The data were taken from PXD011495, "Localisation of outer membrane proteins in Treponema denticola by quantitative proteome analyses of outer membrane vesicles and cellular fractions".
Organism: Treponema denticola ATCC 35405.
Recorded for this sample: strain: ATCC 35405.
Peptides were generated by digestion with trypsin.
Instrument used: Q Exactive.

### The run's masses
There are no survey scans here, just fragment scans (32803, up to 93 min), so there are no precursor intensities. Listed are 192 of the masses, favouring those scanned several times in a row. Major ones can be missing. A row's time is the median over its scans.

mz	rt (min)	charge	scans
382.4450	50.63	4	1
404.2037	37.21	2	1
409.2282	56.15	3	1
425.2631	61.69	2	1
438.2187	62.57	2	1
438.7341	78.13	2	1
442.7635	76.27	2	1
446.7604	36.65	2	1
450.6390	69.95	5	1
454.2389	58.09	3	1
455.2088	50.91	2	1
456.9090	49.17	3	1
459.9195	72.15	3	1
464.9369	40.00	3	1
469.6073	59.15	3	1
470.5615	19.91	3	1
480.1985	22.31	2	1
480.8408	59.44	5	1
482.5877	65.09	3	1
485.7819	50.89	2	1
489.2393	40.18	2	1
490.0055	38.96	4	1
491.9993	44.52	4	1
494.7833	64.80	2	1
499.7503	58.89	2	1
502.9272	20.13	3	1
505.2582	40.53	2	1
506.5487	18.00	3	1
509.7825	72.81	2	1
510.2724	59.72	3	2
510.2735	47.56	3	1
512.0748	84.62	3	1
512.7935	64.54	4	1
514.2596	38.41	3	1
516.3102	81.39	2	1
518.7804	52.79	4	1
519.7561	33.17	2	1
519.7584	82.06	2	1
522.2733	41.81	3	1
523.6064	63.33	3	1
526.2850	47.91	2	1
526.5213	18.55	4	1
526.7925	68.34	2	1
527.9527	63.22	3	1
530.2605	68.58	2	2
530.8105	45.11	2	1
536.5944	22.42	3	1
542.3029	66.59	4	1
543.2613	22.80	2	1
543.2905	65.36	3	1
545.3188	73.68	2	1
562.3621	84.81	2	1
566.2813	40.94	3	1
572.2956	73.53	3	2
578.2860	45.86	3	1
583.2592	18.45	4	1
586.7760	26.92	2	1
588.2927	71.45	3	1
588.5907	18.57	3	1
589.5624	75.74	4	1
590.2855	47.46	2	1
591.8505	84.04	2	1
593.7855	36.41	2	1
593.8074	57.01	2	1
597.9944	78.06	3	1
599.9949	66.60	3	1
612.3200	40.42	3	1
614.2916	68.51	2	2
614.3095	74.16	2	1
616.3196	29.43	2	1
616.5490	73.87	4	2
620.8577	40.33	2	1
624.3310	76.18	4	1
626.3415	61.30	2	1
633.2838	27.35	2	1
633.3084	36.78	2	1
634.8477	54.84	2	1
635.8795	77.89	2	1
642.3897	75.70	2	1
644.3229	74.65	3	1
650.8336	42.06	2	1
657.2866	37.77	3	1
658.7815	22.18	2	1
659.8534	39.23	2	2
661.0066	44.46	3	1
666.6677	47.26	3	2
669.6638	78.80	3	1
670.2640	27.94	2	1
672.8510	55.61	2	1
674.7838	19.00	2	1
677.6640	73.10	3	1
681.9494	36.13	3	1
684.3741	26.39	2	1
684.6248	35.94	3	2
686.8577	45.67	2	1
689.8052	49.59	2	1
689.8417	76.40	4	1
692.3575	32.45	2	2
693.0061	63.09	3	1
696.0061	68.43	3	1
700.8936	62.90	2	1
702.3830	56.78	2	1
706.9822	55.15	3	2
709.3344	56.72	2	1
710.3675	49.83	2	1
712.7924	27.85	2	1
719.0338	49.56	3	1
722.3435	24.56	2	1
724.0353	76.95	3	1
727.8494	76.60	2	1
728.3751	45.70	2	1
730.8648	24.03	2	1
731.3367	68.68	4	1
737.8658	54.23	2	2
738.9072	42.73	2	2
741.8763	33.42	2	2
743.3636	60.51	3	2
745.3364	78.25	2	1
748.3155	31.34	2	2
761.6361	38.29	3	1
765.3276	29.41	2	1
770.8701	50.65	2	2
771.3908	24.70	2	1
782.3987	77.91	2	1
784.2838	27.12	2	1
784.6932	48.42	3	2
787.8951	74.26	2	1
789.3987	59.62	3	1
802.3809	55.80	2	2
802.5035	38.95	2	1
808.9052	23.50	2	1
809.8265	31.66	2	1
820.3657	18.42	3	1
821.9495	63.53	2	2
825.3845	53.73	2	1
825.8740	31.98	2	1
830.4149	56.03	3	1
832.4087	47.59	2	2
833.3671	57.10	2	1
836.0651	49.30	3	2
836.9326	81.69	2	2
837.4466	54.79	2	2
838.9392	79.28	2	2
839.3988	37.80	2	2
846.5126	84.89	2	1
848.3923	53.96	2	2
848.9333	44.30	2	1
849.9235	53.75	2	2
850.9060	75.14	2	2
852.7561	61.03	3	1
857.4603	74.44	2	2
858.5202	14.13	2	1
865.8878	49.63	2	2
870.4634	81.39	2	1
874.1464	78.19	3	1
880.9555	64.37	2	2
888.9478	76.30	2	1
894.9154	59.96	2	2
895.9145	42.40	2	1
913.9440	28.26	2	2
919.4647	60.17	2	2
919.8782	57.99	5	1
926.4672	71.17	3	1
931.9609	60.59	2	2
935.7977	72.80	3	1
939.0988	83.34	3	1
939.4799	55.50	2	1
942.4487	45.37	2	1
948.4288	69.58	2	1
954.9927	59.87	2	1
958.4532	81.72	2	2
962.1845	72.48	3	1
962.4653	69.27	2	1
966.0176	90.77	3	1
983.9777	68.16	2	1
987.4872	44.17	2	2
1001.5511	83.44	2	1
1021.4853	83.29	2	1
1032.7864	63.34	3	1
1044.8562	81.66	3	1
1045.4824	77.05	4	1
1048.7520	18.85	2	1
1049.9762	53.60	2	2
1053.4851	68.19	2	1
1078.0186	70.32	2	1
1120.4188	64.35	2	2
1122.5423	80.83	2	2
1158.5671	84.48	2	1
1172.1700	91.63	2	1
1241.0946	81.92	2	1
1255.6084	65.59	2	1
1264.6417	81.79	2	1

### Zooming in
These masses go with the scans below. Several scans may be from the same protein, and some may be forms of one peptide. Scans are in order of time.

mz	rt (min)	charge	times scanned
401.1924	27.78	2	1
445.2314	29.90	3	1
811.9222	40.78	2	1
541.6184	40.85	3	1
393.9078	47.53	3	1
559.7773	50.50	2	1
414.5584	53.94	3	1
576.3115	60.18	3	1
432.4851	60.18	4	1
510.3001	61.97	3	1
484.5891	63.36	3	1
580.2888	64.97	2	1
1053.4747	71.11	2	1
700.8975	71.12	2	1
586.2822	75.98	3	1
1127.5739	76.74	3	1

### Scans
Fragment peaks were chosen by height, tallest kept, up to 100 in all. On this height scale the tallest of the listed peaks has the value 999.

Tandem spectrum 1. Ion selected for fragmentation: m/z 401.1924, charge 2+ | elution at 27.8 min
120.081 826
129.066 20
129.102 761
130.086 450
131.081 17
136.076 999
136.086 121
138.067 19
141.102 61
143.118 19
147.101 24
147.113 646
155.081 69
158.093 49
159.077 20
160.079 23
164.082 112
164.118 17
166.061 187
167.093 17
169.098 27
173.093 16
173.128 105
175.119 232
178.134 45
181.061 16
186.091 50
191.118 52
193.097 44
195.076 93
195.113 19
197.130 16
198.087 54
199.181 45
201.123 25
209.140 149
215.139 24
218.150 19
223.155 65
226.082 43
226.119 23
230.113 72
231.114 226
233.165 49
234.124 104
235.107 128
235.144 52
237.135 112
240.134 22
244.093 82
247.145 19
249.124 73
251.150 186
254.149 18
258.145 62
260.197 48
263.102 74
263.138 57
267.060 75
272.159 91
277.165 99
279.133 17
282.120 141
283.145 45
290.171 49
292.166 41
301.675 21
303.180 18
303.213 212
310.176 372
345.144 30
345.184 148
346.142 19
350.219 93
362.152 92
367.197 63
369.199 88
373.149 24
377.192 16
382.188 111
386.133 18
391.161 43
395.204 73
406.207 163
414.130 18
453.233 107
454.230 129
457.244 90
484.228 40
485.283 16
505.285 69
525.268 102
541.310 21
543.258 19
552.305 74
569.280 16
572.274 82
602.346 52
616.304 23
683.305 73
Proposed peptide: EFASGYK - 95%
Identified fragments:
| m/z | ion |
|---|---|
| 147.113 | y1 |
| 310.176 | y2 |
| 367.197 | y3 |
| 454.230 | y4 |
| 525.268 | y5 |
| 263.138 | y5 2+ |
| 129.102 | y1-H2O |
| 130.086 | y1-NH3 |
| 292.166 | y2-H2O |
| 249.124 | a2 |
| 120.081 | F immonium |
| 136.076 | Y immonium |

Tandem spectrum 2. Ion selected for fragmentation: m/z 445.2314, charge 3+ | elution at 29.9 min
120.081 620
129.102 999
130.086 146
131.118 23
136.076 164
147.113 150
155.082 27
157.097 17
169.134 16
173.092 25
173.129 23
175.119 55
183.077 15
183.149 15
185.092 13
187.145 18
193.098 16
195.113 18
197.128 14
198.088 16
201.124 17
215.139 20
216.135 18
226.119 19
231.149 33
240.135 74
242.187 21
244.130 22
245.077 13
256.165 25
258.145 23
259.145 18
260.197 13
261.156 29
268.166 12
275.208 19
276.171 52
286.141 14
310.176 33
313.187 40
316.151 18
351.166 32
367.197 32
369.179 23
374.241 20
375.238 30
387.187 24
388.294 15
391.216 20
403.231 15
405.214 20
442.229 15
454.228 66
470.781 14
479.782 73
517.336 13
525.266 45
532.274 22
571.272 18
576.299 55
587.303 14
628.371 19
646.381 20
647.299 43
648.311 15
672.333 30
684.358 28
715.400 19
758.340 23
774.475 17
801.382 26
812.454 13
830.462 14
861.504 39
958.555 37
Against scan 1, this peptide measures about 532.30 Da heavier. Recurring here: that scan's y1, y2, y3, y4 and y5.
Proposed peptide: FKEKEFASGYK - 99%
Identified fragments:
| m/z | ion |
|---|---|
| 147.113 | y1 |
| 310.176 | y2 |
| 367.197 | y3 |
| 454.228 | y4 |
| 525.266 | y5 |
| 672.333 | y6 |
| 801.382 | y7 |
| 276.171 | b2 |
| 405.214 | b3 |
| 129.102 | y1-H2O |
| 130.086 | y1-NH3 |
| 259.145 | b2-NH3 |
| 369.179 | int(EKE-H2O) |
| 387.187 | int(EKE) |
| 120.081 | F immonium |
| 136.076 | Y immonium |

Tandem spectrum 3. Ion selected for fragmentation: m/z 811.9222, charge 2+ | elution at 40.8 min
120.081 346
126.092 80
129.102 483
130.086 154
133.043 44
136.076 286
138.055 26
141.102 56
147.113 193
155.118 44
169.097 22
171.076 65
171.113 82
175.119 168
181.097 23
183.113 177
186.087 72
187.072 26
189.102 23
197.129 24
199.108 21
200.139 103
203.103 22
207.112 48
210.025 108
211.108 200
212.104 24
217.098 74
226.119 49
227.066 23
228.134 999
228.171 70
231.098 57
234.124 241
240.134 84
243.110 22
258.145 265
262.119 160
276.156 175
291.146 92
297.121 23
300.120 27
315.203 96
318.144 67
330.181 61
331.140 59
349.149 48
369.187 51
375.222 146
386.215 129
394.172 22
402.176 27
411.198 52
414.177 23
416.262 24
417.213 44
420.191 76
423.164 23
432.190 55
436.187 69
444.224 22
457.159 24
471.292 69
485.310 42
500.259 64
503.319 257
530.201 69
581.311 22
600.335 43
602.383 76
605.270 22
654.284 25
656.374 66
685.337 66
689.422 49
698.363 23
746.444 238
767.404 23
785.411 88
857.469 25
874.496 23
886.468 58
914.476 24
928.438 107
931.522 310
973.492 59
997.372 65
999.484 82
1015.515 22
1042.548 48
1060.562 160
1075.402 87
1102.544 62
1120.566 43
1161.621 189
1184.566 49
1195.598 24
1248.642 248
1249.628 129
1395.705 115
Proposed peptide: INFSTEGQGSVKVEK - 99%
Identified fragments:
| m/z | ion |
|---|---|
| 147.113 | y1 |
| 276.156 | y2 |
| 375.222 | y3 |
| 503.319 | y4 |
| 602.383 | y5 |
| 689.422 | y6 |
| 746.444 | y7 |
| 874.496 | y8 |
| 931.522 | y9 |
| 1060.562 | y10 |
| 1161.621 | y11 |
| 581.311 | y11 2+ |
| 1395.705 | y13 |
| 698.363 | y13 2+ |
| 228.134 | b2 |
| 1248.642 | b12 |
| 129.102 | y1-H2O |
| 130.086 | y1-NH3 |
| 258.145 | y2-H2O |
| 485.310 | y4-H2O |
| 857.469 | y8-NH3 |
| 1042.548 | y10-H2O |
| 211.108 | b2-NH3 |
| 444.224 | b4-H2O |
| 200.139 | a2 |
| 186.087 | int(GQ) |
| 187.072 | int(EG) |
| 203.103 | int(TE-CO) |
| 228.171 | int(VK) |
| 231.098 | int(TE) |
| 234.124 | int(NF-CO) |
| 243.110 | int(GQG) |
| 262.119 | int(NF) |
| 315.203 | int(SVK) |
| 331.140 | int(NFS-H2O) |
| 349.149 | int(NFS) |
| 120.081 | F immonium |

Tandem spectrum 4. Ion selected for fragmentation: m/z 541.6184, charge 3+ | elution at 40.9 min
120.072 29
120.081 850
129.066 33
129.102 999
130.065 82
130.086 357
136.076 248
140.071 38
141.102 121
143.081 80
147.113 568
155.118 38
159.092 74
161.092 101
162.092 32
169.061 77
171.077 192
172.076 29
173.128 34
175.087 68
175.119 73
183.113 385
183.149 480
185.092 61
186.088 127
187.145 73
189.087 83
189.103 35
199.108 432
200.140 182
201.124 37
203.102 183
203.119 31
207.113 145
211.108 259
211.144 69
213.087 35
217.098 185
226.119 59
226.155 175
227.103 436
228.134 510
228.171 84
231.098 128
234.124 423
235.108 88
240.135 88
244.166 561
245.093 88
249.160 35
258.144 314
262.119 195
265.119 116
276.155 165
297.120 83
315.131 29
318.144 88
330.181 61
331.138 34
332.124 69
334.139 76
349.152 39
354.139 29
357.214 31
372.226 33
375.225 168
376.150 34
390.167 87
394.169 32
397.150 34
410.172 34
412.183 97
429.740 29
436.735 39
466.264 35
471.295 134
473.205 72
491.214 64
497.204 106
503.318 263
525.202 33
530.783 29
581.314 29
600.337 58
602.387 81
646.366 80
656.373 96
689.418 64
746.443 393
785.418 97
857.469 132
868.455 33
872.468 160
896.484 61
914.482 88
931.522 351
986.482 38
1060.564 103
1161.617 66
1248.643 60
Same neutral mass as scan 3, at another charge and at about the same time. Shared peaks include that scan's y4, y5, y6, y7, y9, y10, y11 and y11 2+.
Proposed peptide: INFSTEGQGSVKVEK - 99%
Identified fragments:
| m/z | ion |
|---|---|
| 147.113 | y1 |
| 276.155 | y2 |
| 375.225 | y3 |
| 503.318 | y4 |
| 602.387 | y5 |
| 689.418 | y6 |
| 746.443 | y7 |
| 931.522 | y9 |
| 466.264 | y9 2+ |
| 1060.564 | y10 |
| 530.783 | y10 2+ |
| 1161.617 | y11 |
| 581.314 | y11 2+ |
| 228.134 | b2 |
| 129.102 | y1-H2O |
| 130.086 | y1-NH3 |
| 258.144 | y2-H2O |
| 357.214 | y3-H2O |
| 857.469 | y8-NH3 |
| 211.108 | b2-NH3 |
| 200.140 | a2 |
| 297.120 | int(EGQ-H2O) |
| 315.131 | int(EGQ) |
| 331.138 | int(NFS-H2O) |
| 349.152 | int(NFS) |
| 372.226 | int(GSVK) |
| 120.081 | F immonium |

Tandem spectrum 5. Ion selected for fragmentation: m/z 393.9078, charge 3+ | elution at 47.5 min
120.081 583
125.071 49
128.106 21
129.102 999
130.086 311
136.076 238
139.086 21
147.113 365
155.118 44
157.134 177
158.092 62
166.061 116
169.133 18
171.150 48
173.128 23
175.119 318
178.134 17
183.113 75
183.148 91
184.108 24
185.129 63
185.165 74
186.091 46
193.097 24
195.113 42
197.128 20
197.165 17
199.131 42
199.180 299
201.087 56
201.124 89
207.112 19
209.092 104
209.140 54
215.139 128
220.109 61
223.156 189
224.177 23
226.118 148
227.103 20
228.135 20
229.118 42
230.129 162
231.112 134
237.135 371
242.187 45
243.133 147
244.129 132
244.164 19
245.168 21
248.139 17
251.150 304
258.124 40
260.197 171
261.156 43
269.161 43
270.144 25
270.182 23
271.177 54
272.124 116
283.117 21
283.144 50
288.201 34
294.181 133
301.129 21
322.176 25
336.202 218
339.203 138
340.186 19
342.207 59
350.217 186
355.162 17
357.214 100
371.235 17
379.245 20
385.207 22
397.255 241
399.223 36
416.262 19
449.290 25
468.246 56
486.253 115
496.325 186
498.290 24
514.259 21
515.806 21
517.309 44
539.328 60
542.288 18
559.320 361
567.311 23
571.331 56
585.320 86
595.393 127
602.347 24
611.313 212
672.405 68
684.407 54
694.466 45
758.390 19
Proposed peptide: DKLEVVVHLK - 99%
Identified fragments:
| m/z | ion |
|---|---|
| 147.113 | y1 |
| 260.197 | y2 |
| 397.255 | y3 |
| 199.131 | y3 2+ |
| 496.325 | y4 |
| 595.393 | y5 |
| 694.466 | y6 |
| 244.129 | b2 |
| 357.214 | b3 |
| 486.253 | b4 |
| 585.320 | b5 |
| 517.309 | b9 2+ |
| 129.102 | y1-H2O |
| 130.086 | y1-NH3 |
| 242.187 | y2-H2O |
| 379.245 | y3-H2O |
| 226.118 | b2-H2O |
| 227.103 | b2-NH3 |
| 339.203 | b3-H2O |
| 340.186 | b3-NH3 |
| 468.246 | b4-H2O |
| 567.311 | b5-H2O |
| 336.202 | int(VVH) |
| 350.217 | int(VHL) |
| 449.290 | int(VVHL) |

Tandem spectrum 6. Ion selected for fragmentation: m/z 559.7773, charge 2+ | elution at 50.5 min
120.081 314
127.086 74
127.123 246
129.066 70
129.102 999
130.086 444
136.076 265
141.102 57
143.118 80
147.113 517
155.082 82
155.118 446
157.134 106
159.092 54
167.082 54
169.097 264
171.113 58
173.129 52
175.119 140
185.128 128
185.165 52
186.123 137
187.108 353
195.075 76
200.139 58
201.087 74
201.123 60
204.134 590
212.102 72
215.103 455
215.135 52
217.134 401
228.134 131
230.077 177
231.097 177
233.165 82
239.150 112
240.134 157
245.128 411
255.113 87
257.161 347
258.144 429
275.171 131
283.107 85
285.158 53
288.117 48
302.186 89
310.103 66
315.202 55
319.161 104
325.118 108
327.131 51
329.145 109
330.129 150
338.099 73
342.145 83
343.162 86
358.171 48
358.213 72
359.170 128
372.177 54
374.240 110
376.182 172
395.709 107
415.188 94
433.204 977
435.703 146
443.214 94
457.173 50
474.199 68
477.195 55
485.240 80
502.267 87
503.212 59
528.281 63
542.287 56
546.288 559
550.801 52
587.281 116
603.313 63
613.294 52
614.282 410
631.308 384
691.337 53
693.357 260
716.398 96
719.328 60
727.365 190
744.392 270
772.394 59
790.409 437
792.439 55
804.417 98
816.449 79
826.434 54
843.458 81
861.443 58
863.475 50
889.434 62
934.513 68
Proposed peptide: VDNPFIGGDGK - 99%
Identified fragments:
| m/z | ion |
|---|---|
| 147.113 | y1 |
| 204.134 | y2 |
| 319.161 | y3 |
| 376.182 | y4 |
| 433.204 | y5 |
| 546.288 | y6 |
| 693.357 | y7 |
| 790.409 | y8 |
| 395.709 | y8 2+ |
| 215.103 | b2 |
| 329.145 | b3 |
| 129.102 | y1-H2O |
| 130.086 | y1-NH3 |
| 186.123 | y2-H2O |
| 358.171 | y4-H2O |
| 528.281 | y6-H2O |
| 772.394 | y8-H2O |
| 187.108 | a2 |
| 228.134 | int(IGG) |
| 230.077 | int(GGD) |
| 327.131 | int(DNP) |
| 343.162 | int(IGGD) |
| 358.213 | int(PFI) |
| 359.170 | int(NPF) |
| 474.199 | int(DNPF) |
| 587.281 | int(PFIGGD) |
| 120.081 | F immonium |

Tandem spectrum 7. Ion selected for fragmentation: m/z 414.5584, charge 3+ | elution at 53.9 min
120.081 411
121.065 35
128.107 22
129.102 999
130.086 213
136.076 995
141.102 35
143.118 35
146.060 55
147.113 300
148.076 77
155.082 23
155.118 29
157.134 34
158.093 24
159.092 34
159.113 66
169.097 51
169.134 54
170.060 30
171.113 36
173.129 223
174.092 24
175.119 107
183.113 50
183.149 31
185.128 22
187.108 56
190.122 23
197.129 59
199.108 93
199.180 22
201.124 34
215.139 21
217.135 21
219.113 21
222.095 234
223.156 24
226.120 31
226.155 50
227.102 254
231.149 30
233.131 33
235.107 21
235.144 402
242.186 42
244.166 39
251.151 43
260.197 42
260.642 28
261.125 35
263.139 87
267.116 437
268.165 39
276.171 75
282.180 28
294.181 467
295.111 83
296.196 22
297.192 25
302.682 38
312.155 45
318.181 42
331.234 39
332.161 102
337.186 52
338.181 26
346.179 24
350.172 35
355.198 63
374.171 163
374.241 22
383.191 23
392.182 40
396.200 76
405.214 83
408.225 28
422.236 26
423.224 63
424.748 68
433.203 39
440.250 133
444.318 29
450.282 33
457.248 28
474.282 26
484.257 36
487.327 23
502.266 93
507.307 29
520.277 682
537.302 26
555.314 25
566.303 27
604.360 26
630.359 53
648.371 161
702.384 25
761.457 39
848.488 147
Proposed peptide: MYVSIKPEFK - 99%
Identified fragments:
| m/z | ion |
|---|---|
| 147.113 | y1 |
| 294.181 | y2 |
| 423.224 | y3 |
| 520.277 | y4 |
| 260.642 | y4 2+ |
| 648.371 | y5 |
| 761.457 | y6 |
| 848.488 | y7 |
| 424.748 | y7 2+ |
| 474.282 | y8 2+ |
| 295.111 | b2 |
| 129.102 | y1-H2O |
| 130.086 | y1-NH3 |
| 276.171 | y2-H2O |
| 405.214 | y3-H2O |
| 502.266 | y4-H2O |
| 630.359 | y5-H2O |
| 267.116 | a2 |
| 159.113 | int(VS-CO) |
| 169.097 | int(VS-H2O) |
| 173.129 | int(SI-CO) |
| 183.113 | int(SI-H2O) |
| 187.108 | int(VS) |
| 199.108 | int(PE-CO) |
| 201.124 | int(SI) |
| 226.155 | int(KP) |
| 227.102 | int(PE) |
| 235.144 | int(YV-CO) |
| 242.186 | int(IK) |
| 263.139 | int(YV) |
| 332.161 | int(YVS-H2O) |
| 337.186 | int(KPE-H2O) |
| 350.172 | int(YVS) |
| 355.198 | int(KPE) |
| 374.171 | int(PEF) |
| 120.081 | F immonium |
| 136.076 | Y immonium |

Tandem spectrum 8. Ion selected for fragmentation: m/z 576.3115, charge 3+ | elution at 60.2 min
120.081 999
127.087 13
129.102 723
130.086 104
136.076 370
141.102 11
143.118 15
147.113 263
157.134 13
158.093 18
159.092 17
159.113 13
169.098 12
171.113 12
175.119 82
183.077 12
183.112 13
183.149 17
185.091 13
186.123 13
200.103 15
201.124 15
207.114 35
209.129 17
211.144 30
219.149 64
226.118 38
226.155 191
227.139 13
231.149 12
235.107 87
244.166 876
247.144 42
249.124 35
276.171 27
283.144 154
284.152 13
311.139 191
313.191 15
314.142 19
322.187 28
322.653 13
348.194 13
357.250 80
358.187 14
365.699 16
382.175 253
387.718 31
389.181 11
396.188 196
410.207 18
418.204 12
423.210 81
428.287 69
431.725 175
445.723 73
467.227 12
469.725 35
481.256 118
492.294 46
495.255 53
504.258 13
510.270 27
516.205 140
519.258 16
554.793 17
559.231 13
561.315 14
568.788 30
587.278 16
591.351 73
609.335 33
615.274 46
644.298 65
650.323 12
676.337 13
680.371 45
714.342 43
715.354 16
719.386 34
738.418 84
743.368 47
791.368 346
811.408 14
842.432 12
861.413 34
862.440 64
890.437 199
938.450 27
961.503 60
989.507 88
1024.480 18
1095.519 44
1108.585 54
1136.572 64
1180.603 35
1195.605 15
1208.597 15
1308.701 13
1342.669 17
Proposed peptide: FKERDDVVFYALPK - 99%
Identified fragments:
| m/z | ion |
|---|---|
| 147.113 | y1 |
| 244.166 | y2 |
| 357.250 | y3 |
| 428.287 | y4 |
| 591.351 | y5 |
| 738.418 | y6 |
| 276.171 | b2 |
| 561.315 | b4 |
| 676.337 | b5 |
| 791.368 | b6 |
| 396.188 | b6 2+ |
| 890.437 | b7 |
| 445.723 | b7 2+ |
| 989.507 | b8 |
| 495.255 | b8 2+ |
| 1136.572 | b9 |
| 568.788 | b9 2+ |
| 650.323 | b10 2+ |
| 129.102 | y1-H2O |
| 130.086 | y1-NH3 |
| 226.155 | y2-H2O |
| 227.139 | y2-NH3 |
| 862.440 | a7 |
| 1108.585 | a9 |
| 183.149 | int(LP-CO) |
| 207.114 | int(YA-CO) |
| 211.144 | int(LP) |
| 219.149 | int(VF-CO) |
| 235.107 | int(YA) |
| 247.144 | int(VF) |
| 283.144 | int(FY-CO) |
| 311.139 | int(FY) |
| 348.194 | int(YAL) |
| 382.175 | int(FYA) |
| 410.207 | int(VFY) |
| 516.205 | int(ERDD) |
| 120.081 | F immonium |
| 136.076 | Y immonium |

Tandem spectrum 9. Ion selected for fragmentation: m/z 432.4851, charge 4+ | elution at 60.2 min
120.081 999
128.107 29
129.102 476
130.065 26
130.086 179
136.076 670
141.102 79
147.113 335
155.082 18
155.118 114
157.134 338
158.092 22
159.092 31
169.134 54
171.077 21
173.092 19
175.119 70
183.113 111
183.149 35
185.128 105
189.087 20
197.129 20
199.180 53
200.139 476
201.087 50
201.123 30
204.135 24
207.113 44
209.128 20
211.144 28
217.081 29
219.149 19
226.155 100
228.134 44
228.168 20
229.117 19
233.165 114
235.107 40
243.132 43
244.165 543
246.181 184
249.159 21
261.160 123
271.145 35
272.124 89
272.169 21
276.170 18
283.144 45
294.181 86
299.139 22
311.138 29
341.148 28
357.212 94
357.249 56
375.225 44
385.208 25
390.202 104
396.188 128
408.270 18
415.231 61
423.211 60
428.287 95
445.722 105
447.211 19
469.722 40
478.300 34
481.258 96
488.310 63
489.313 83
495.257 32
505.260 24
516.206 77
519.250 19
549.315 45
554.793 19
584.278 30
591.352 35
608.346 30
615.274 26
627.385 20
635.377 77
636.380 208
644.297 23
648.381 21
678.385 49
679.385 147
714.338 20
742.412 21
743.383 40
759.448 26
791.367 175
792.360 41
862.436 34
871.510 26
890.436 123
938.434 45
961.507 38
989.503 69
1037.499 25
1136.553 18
The same neutral mass as scan 8, in a different charge state and at about the same time. Recurring here: scan 8's b7 2+, b8, b8 2+, y1, y2, y3, y4 and y5.
Proposed peptide: FKERDDVVFYALPK - 99%
Identified fragments:
| m/z | ion |
|---|---|
| 147.113 | y1 |
| 244.165 | y2 |
| 357.249 | y3 |
| 428.287 | y4 |
| 591.352 | y5 |
| 276.170 | b2 |
| 791.367 | b6 |
| 396.188 | b6 2+ |
| 890.436 | b7 |
| 445.722 | b7 2+ |
| 989.503 | b8 |
| 495.257 | b8 2+ |
| 129.102 | y1-H2O |
| 130.086 | y1-NH3 |
| 226.155 | y2-H2O |
| 862.436 | a7 |
| 961.507 | a8 |
| 157.134 | int(AL-CO) |
| 183.149 | int(LP-CO) |
| 185.128 | int(AL) |
| 207.113 | int(YA-CO) |
| 211.144 | int(LP) |
| 235.107 | int(YA) |
| 283.144 | int(FY-CO) |
| 311.138 | int(FY) |
| 516.206 | int(ERDD) |
| 120.081 | F immonium |
| 136.076 | Y immonium |

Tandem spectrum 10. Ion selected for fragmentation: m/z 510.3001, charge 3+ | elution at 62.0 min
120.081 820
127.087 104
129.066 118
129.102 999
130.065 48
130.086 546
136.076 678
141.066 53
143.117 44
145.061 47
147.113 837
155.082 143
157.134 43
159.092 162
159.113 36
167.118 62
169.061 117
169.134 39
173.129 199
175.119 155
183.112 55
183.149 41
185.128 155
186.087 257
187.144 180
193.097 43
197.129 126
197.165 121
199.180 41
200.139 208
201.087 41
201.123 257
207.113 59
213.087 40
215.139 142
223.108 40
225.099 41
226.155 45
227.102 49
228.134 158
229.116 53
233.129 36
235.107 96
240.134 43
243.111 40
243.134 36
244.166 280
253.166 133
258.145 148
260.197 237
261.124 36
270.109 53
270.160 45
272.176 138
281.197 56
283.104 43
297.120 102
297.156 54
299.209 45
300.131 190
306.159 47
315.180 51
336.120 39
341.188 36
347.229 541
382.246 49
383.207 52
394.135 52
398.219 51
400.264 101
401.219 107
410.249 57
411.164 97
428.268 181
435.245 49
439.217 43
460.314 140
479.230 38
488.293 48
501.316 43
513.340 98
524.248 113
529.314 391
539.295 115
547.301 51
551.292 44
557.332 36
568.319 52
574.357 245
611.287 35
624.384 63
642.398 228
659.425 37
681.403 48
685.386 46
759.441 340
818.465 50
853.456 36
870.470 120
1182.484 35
Proposed peptide: KWITLQGQNISLK - 99%
Identified fragments:
| m/z | ion |
|---|---|
| 147.113 | y1 |
| 260.197 | y2 |
| 347.229 | y3 |
| 460.314 | y4 |
| 574.357 | y5 |
| 759.441 | y7 |
| 315.180 | b2 |
| 428.268 | b3 |
| 529.314 | b4 |
| 642.398 | b5 |
| 129.102 | y1-H2O |
| 130.086 | y1-NH3 |
| 557.332 | y5-NH3 |
| 685.386 | y6-NH3 |
| 870.470 | y8-NH3 |
| 435.245 | y8-H2O 2+ |
| 624.384 | b5-H2O |
| 501.316 | a4 |
| 300.131 | int(GQN) |
| 383.207 | int(WIT-H2O) |
| 401.219 | int(WIT) |
| 159.092 | W immonium |

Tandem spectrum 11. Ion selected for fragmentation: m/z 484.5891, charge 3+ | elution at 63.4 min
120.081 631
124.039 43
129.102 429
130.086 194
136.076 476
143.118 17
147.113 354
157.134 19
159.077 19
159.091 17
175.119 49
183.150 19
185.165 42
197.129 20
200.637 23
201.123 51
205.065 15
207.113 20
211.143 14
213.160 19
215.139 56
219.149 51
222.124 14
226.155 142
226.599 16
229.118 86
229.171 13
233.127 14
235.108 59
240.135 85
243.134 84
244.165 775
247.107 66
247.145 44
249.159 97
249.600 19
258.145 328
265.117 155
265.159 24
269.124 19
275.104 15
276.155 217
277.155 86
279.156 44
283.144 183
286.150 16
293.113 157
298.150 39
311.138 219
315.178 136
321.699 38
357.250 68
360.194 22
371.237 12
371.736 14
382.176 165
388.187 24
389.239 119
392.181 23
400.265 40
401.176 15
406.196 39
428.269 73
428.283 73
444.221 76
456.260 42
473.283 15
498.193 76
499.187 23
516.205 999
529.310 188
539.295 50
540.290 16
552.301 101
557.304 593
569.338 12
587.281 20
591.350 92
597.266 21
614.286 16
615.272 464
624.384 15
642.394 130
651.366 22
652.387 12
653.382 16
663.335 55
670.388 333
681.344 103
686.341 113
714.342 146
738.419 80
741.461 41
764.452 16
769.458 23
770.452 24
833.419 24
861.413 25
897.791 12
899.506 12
Compared with scan 9, the neutral mass is about 275.17 Da lighter. Recurring here: that scan's y1, y2, y3, y4 and y5. Moved by the same mass: that scan's b6 to 516.205 (b4 here), b7 to 615.272 (b5 here), b8 to 714.342 (b6 here).
Proposed peptide: ERDDVVFYALPK - 99%
Identified fragments:
| m/z | ion |
|---|---|
| 147.113 | y1 |
| 244.165 | y2 |
| 357.250 | y3 |
| 428.283 | y4 |
| 591.350 | y5 |
| 738.419 | y6 |
| 286.150 | b2 |
| 401.176 | b3 |
| 516.205 | b4 |
| 615.272 | b5 |
| 714.342 | b6 |
| 861.413 | b7 |
| 129.102 | y1-H2O |
| 130.086 | y1-NH3 |
| 226.155 | y2-H2O |
| 269.124 | b2-NH3 |
| 498.193 | b4-H2O |
| 249.600 | b4-H2O 2+ |
| 597.266 | b5-H2O |
| 587.281 | a5 |
| 833.419 | a7 |
| 183.150 | int(LP-CO) |
| 207.113 | int(YA-CO) |
| 211.143 | int(LP) |
| 219.149 | int(VF-CO) |
| 235.108 | int(YA) |
| 247.145 | int(VF) |
| 283.144 | int(FY-CO) |
| 311.138 | int(FY) |
| 382.176 | int(FYA) |
| 120.081 | F immonium |
| 136.076 | Y immonium |

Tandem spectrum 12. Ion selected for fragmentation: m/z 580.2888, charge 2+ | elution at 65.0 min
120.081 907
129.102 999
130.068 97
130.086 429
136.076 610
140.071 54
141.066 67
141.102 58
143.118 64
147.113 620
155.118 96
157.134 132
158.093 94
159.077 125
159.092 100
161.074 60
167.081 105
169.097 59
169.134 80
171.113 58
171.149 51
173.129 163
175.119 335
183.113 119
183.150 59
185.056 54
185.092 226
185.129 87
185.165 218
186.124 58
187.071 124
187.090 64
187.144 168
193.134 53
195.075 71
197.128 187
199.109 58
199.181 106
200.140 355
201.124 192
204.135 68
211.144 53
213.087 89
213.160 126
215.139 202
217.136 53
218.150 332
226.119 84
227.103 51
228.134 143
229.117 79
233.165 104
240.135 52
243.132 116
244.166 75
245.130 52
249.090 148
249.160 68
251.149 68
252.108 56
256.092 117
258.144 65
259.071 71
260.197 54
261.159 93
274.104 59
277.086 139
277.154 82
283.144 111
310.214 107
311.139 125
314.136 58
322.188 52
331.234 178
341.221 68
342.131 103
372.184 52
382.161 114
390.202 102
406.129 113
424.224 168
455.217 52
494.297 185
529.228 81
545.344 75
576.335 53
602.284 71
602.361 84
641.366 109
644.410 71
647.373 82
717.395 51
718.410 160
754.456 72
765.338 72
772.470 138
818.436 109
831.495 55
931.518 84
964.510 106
Proposed peptide: M[+15.9949]EELFYLAK - 99%
Identified fragments:
| m/z | ion |
|---|---|
| 147.113 | y1 |
| 218.150 | y2 |
| 331.234 | y3 |
| 494.297 | y4 |
| 641.366 | y5 |
| 754.456 | y6 |
| 277.086 | b2 |
| 406.129 | b3 |
| 129.102 | y1-H2O |
| 130.086 | y1-NH3 |
| 200.140 | y2-H2O |
| 201.124 | y2-NH3 |
| 213.087 | b2-CH4SO |
| 342.131 | b3-CH4SO |
| 455.217 | b4-CH4SO |
| 602.284 | b5-CH4SO |
| 249.090 | a2 |
| 390.202 | int(ELF) |
| 424.224 | int(LFY) |
| 120.081 | F immonium |
| 136.076 | Y immonium |

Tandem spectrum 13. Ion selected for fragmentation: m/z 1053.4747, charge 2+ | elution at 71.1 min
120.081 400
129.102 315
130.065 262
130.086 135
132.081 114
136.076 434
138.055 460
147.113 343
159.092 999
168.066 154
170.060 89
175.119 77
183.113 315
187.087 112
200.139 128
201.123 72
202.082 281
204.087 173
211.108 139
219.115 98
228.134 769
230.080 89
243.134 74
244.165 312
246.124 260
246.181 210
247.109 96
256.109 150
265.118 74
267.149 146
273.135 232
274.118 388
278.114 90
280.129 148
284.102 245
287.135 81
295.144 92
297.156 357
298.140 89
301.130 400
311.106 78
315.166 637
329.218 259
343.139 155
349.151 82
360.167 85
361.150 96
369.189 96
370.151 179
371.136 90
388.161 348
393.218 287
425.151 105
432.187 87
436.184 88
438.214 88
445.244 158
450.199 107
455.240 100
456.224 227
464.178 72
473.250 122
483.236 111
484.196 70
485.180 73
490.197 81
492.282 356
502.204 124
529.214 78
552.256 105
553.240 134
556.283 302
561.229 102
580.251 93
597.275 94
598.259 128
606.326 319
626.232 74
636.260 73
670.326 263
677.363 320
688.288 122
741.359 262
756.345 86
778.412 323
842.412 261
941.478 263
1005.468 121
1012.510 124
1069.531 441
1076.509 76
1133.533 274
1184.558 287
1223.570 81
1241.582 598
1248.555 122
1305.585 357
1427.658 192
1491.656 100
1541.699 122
Proposed peptide: INSWNWGN[+0.9840]GAYTANYM[+15.9949]VK - 99%
Identified fragments:
| m/z | ion |
|---|---|
| 147.113 | y1 |
| 246.181 | y2 |
| 393.218 | y3 |
| 556.283 | y4 |
| 670.326 | y5 |
| 741.359 | y6 |
| 842.412 | y7 |
| 1005.468 | y8 |
| 1076.509 | y9 |
| 1133.533 | y10 |
| 1248.555 | y11 |
| 1305.585 | y12 |
| 1491.656 | y13 |
| 228.134 | b2 |
| 315.166 | b3 |
| 129.102 | y1-H2O |
| 130.086 | y1-NH3 |
| 329.218 | y3-CH4SO |
| 492.282 | y4-CH4SO |
| 606.326 | y5-CH4SO |
| 677.363 | y6-CH4SO |
| 778.412 | y7-CH4SO |
| 941.478 | y8-CH4SO |
| 1012.510 | y9-CH4SO |
| 1069.531 | y10-CH4SO |
| 1184.558 | y11-CH4SO |
| 1241.582 | y12-CH4SO |
| 1427.658 | y13-CH4SO |
| 1541.699 | y14-CH4SO |
| 211.108 | b2-NH3 |
| 297.156 | b3-H2O |
| 298.140 | b3-NH3 |
| 483.236 | b4-H2O |
| 597.275 | b5-H2O |
| 598.259 | b5-NH3 |
| 200.139 | a2 |
| 287.135 | int(TAN) |
| 349.151 | int(ANY) |
| 370.151 | int(NSW-H2O) |
| 388.161 | int(NSW) |
| 425.151 | int(NYM[+15.9949]) |
| 450.199 | int(YTAN) |
| 502.204 | int(NSWN) |
| 136.076 | Y immonium |
| 159.092 | W immonium |

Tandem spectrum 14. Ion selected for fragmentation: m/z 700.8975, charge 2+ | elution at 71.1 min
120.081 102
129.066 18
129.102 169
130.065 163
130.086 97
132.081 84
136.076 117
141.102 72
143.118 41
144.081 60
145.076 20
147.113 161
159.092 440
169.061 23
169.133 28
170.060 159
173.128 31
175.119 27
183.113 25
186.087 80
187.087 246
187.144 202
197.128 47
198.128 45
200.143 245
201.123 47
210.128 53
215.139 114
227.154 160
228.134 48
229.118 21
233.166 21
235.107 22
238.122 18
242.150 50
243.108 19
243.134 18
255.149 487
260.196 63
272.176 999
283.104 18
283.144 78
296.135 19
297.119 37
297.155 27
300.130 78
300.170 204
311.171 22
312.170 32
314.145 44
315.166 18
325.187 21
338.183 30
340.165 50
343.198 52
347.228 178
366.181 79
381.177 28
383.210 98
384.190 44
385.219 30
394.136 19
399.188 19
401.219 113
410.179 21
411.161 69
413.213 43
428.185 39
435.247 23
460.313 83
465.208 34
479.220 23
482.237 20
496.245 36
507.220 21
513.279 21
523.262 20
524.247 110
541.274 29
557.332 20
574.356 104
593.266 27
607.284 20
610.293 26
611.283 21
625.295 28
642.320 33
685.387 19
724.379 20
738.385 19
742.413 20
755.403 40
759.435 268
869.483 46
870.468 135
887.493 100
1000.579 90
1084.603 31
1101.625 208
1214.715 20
Compared with scan 10, this peptide measures about 128.10 Da lighter. The peaks in common include scan 10's y1, y2, y3, y4, y5 and y7. Shifted by that mass: scan 10's b3 to 300.170 (b2 here), b4 to 401.219 (b3 here).
Proposed peptide: WITLQGQNISLK - 99%
Identified fragments:
| m/z | ion |
|---|---|
| 147.113 | y1 |
| 260.196 | y2 |
| 347.228 | y3 |
| 460.313 | y4 |
| 574.356 | y5 |
| 759.435 | y7 |
| 887.493 | y8 |
| 1000.579 | y9 |
| 1101.625 | y10 |
| 1214.715 | y11 |
| 300.170 | b2 |
| 401.219 | b3 |
| 129.102 | y1-H2O |
| 130.086 | y1-NH3 |
| 557.332 | y5-NH3 |
| 685.387 | y6-NH3 |
| 343.198 | y6-NH3 2+ |
| 742.413 | y7-NH3 |
| 869.483 | y8-H2O |
| 870.468 | y8-NH3 |
| 435.247 | y8-H2O 2+ |
| 1084.603 | y10-NH3 |
| 383.210 | b3-H2O |
| 272.176 | a2 |
| 173.128 | int(IS-CO) |
| 183.113 | int(IS-H2O) |
| 186.087 | int(QG) |
| 187.144 | int(IT-CO) |
| 197.128 | int(IT-H2O) |
| 201.123 | int(IS) |
| 215.139 | int(IT) |
| 228.134 | int(NI) |
| 242.150 | int(LQ) |
| 243.108 | int(QN) |
| 297.155 | int(NIS-H2O) |
| 300.130 | int(GQN) |
| 314.145 | int(QGQ) |
| 315.166 | int(NIS) |
| 413.213 | int(GQNI) |
| 159.092 | W immonium |

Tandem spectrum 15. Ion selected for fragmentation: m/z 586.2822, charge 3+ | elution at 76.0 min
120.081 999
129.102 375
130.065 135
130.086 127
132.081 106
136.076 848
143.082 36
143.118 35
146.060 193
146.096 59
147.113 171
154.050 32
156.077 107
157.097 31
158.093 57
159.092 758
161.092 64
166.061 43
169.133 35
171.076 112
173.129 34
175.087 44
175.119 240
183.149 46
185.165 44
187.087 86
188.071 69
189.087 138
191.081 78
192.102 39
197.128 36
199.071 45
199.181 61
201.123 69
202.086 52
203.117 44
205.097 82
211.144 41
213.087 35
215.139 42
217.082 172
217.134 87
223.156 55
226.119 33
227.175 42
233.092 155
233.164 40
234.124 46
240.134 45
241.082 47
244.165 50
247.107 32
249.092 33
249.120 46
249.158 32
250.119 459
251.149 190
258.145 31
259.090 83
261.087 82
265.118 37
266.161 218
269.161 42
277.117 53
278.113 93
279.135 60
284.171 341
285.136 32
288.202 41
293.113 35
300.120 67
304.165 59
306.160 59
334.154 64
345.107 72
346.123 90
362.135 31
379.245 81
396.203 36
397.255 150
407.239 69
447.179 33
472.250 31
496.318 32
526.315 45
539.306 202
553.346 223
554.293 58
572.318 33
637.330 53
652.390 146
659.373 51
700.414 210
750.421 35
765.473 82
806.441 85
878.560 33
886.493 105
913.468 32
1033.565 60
Proposed peptide: NYTSEEFWFGVLHK - 99%
Identified fragments:
| m/z | ion |
|---|---|
| 147.113 | y1 |
| 284.171 | y2 |
| 397.255 | y3 |
| 553.346 | y5 |
| 700.414 | y6 |
| 886.493 | y7 |
| 1033.565 | y8 |
| 278.113 | b2 |
| 129.102 | y1-H2O |
| 130.086 | y1-NH3 |
| 266.161 | y2-H2O |
| 379.245 | y3-H2O |
| 261.087 | b2-NH3 |
| 362.135 | b3-NH3 |
| 250.119 | a2 |
| 157.097 | int(GV) |
| 161.092 | int(TS-CO) |
| 171.076 | int(TS-H2O) |
| 189.087 | int(TS) |
| 199.071 | int(SE-H2O) |
| 205.097 | int(FG) |
| 217.082 | int(SE) |
| 223.156 | int(LH-CO) |
| 241.082 | int(EE-H2O) |
| 247.107 | int(YT-H2O) |
| 251.149 | int(LH) |
| 259.090 | int(EE) |
| 265.118 | int(YT) |
| 277.117 | int(EF) |
| 304.165 | int(FGV) |
| 306.160 | int(FW-CO) |
| 334.154 | int(FW) |
| 346.123 | int(SEE) |
| 407.239 | int(GVLH) |
| 120.081 | F immonium |
| 136.076 | Y immonium |
| 159.092 | W immonium |

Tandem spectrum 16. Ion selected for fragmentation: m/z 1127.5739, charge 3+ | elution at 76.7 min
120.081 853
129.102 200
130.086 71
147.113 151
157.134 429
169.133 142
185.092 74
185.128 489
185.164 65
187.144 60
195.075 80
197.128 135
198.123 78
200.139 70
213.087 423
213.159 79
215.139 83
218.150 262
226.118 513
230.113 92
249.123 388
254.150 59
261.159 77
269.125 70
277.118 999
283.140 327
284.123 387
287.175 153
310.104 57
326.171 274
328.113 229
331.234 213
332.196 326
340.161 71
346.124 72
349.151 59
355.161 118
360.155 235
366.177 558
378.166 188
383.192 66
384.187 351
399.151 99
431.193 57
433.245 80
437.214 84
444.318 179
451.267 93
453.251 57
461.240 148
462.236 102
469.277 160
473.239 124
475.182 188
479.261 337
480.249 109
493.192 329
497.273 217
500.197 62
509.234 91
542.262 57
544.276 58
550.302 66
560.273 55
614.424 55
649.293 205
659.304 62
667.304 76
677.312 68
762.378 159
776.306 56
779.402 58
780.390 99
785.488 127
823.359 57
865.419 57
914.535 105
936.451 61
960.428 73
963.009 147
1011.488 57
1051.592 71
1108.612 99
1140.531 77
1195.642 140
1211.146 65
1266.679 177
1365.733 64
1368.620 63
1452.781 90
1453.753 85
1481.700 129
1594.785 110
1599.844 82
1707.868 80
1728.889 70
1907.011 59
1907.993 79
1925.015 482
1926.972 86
Proposed peptide: AIFETDPDAPQGTIPVEFSVASGHEGNGIIIAK - 99%
Identified fragments:
| m/z | ion |
|---|---|
| 147.113 | y1 |
| 218.150 | y2 |
| 331.234 | y3 |
| 444.318 | y4 |
| 614.424 | y6 |
| 785.488 | y8 |
| 914.535 | y9 |
| 1051.592 | y10 |
| 1108.612 | y11 |
| 1195.642 | y12 |
| 1266.679 | y13 |
| 1452.781 | y15 |
| 1599.844 | y16 |
| 1728.889 | y17 |
| 1925.015 | y19 |
| 963.009 | y19 2+ |
| 1211.146 | y24 2+ |
| 185.128 | b2 |
| 332.196 | b3 |
| 461.240 | b4 |
| 677.312 | b6 |
| 960.428 | b9 |
| 129.102 | y1-H2O |
| 130.086 | y1-NH3 |
| 200.139 | y2-H2O |
| 1907.011 | y19-H2O |
| 1907.993 | y19-NH3 |
| 544.276 | b5-H2O |
| 659.304 | b6-H2O |
| 157.134 | a2 |
| 433.245 | a4 |
| 283.140 | int(PQG) |
| 284.123 | int(PDA) |
| 326.171 | int(PVE) |
| 328.113 | int(DPD) |
| 346.124 | int(ETD) |
| 360.155 | int(FET-H2O) |
| 378.166 | int(FET) |
| 384.187 | int(PQGT) |
| 399.151 | int(DPDA) |
| 473.239 | int(PVEF) |
| 493.192 | int(FETD) |
| 497.273 | int(PQGTI) |
| 509.234 | int(PDAPQ) |
| 560.273 | int(PVEFS) |
| 120.081 | F immonium |

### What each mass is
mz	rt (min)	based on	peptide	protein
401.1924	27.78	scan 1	EFASGYK	Lipoprotein (Q73RF0)
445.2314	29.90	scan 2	FKEKEFASGYK	Lipoprotein (Q73RF0)
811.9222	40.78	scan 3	INFSTEGQGSVKVEK	Lipoprotein (Q73RF0)
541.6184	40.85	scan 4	INFSTEGQGSVKVEK	Lipoprotein (Q73RF0)
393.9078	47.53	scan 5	DKLEVVVHLK	Lipoprotein (Q73RF0)
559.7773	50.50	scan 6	VDNPFIGGDGK	Lipoprotein (Q73RF0)
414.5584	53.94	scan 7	MYVSIKPEFK	thiI
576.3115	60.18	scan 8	FKERDDVVFYALPK	Lipoprotein (Q73RF0)
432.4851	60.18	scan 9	FKERDDVVFYALPK	Lipoprotein (Q73RF0)
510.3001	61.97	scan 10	KWITLQGQNISLK	Lipoprotein (Q73RF0)
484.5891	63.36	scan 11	ERDDVVFYALPK	Lipoprotein (Q73RF0)
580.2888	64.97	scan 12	M[+15.9949]EELFYLAK	thiI
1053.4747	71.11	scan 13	INSWNWGN[+0.9840]GAYTANYM[+15.9949]VK	Lipoprotein (Q73RF0)
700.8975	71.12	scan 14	WITLQGQNISLK	Lipoprotein (Q73RF0)
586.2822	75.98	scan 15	NYTSEEFWFGVLHK	Lipoprotein (Q73RF0)
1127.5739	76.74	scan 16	AIFETDPDAPQGTIPVEFSVASGHEGNGIIIAK	Lipoprotein (Q73RF0)

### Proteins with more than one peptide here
- Scans 1, 2, 3, 4, 5, 6, 8, 9, 10, 11, 13, 14, 15 and 16: 12 peptides of Lipoprotein (TDE_0139, Q73RF0). These scans cover residues 493-510, 525-582, 606-616, 631-645, 750-762, 791-804 and 811-820 of its 820 residues.
- Scans 7 and 12: 2 peptides of Probable tRNA sulfurtransferase (thiI, Q73K23). These scans cover residues 1-9 and 49-58 of its 387 residues.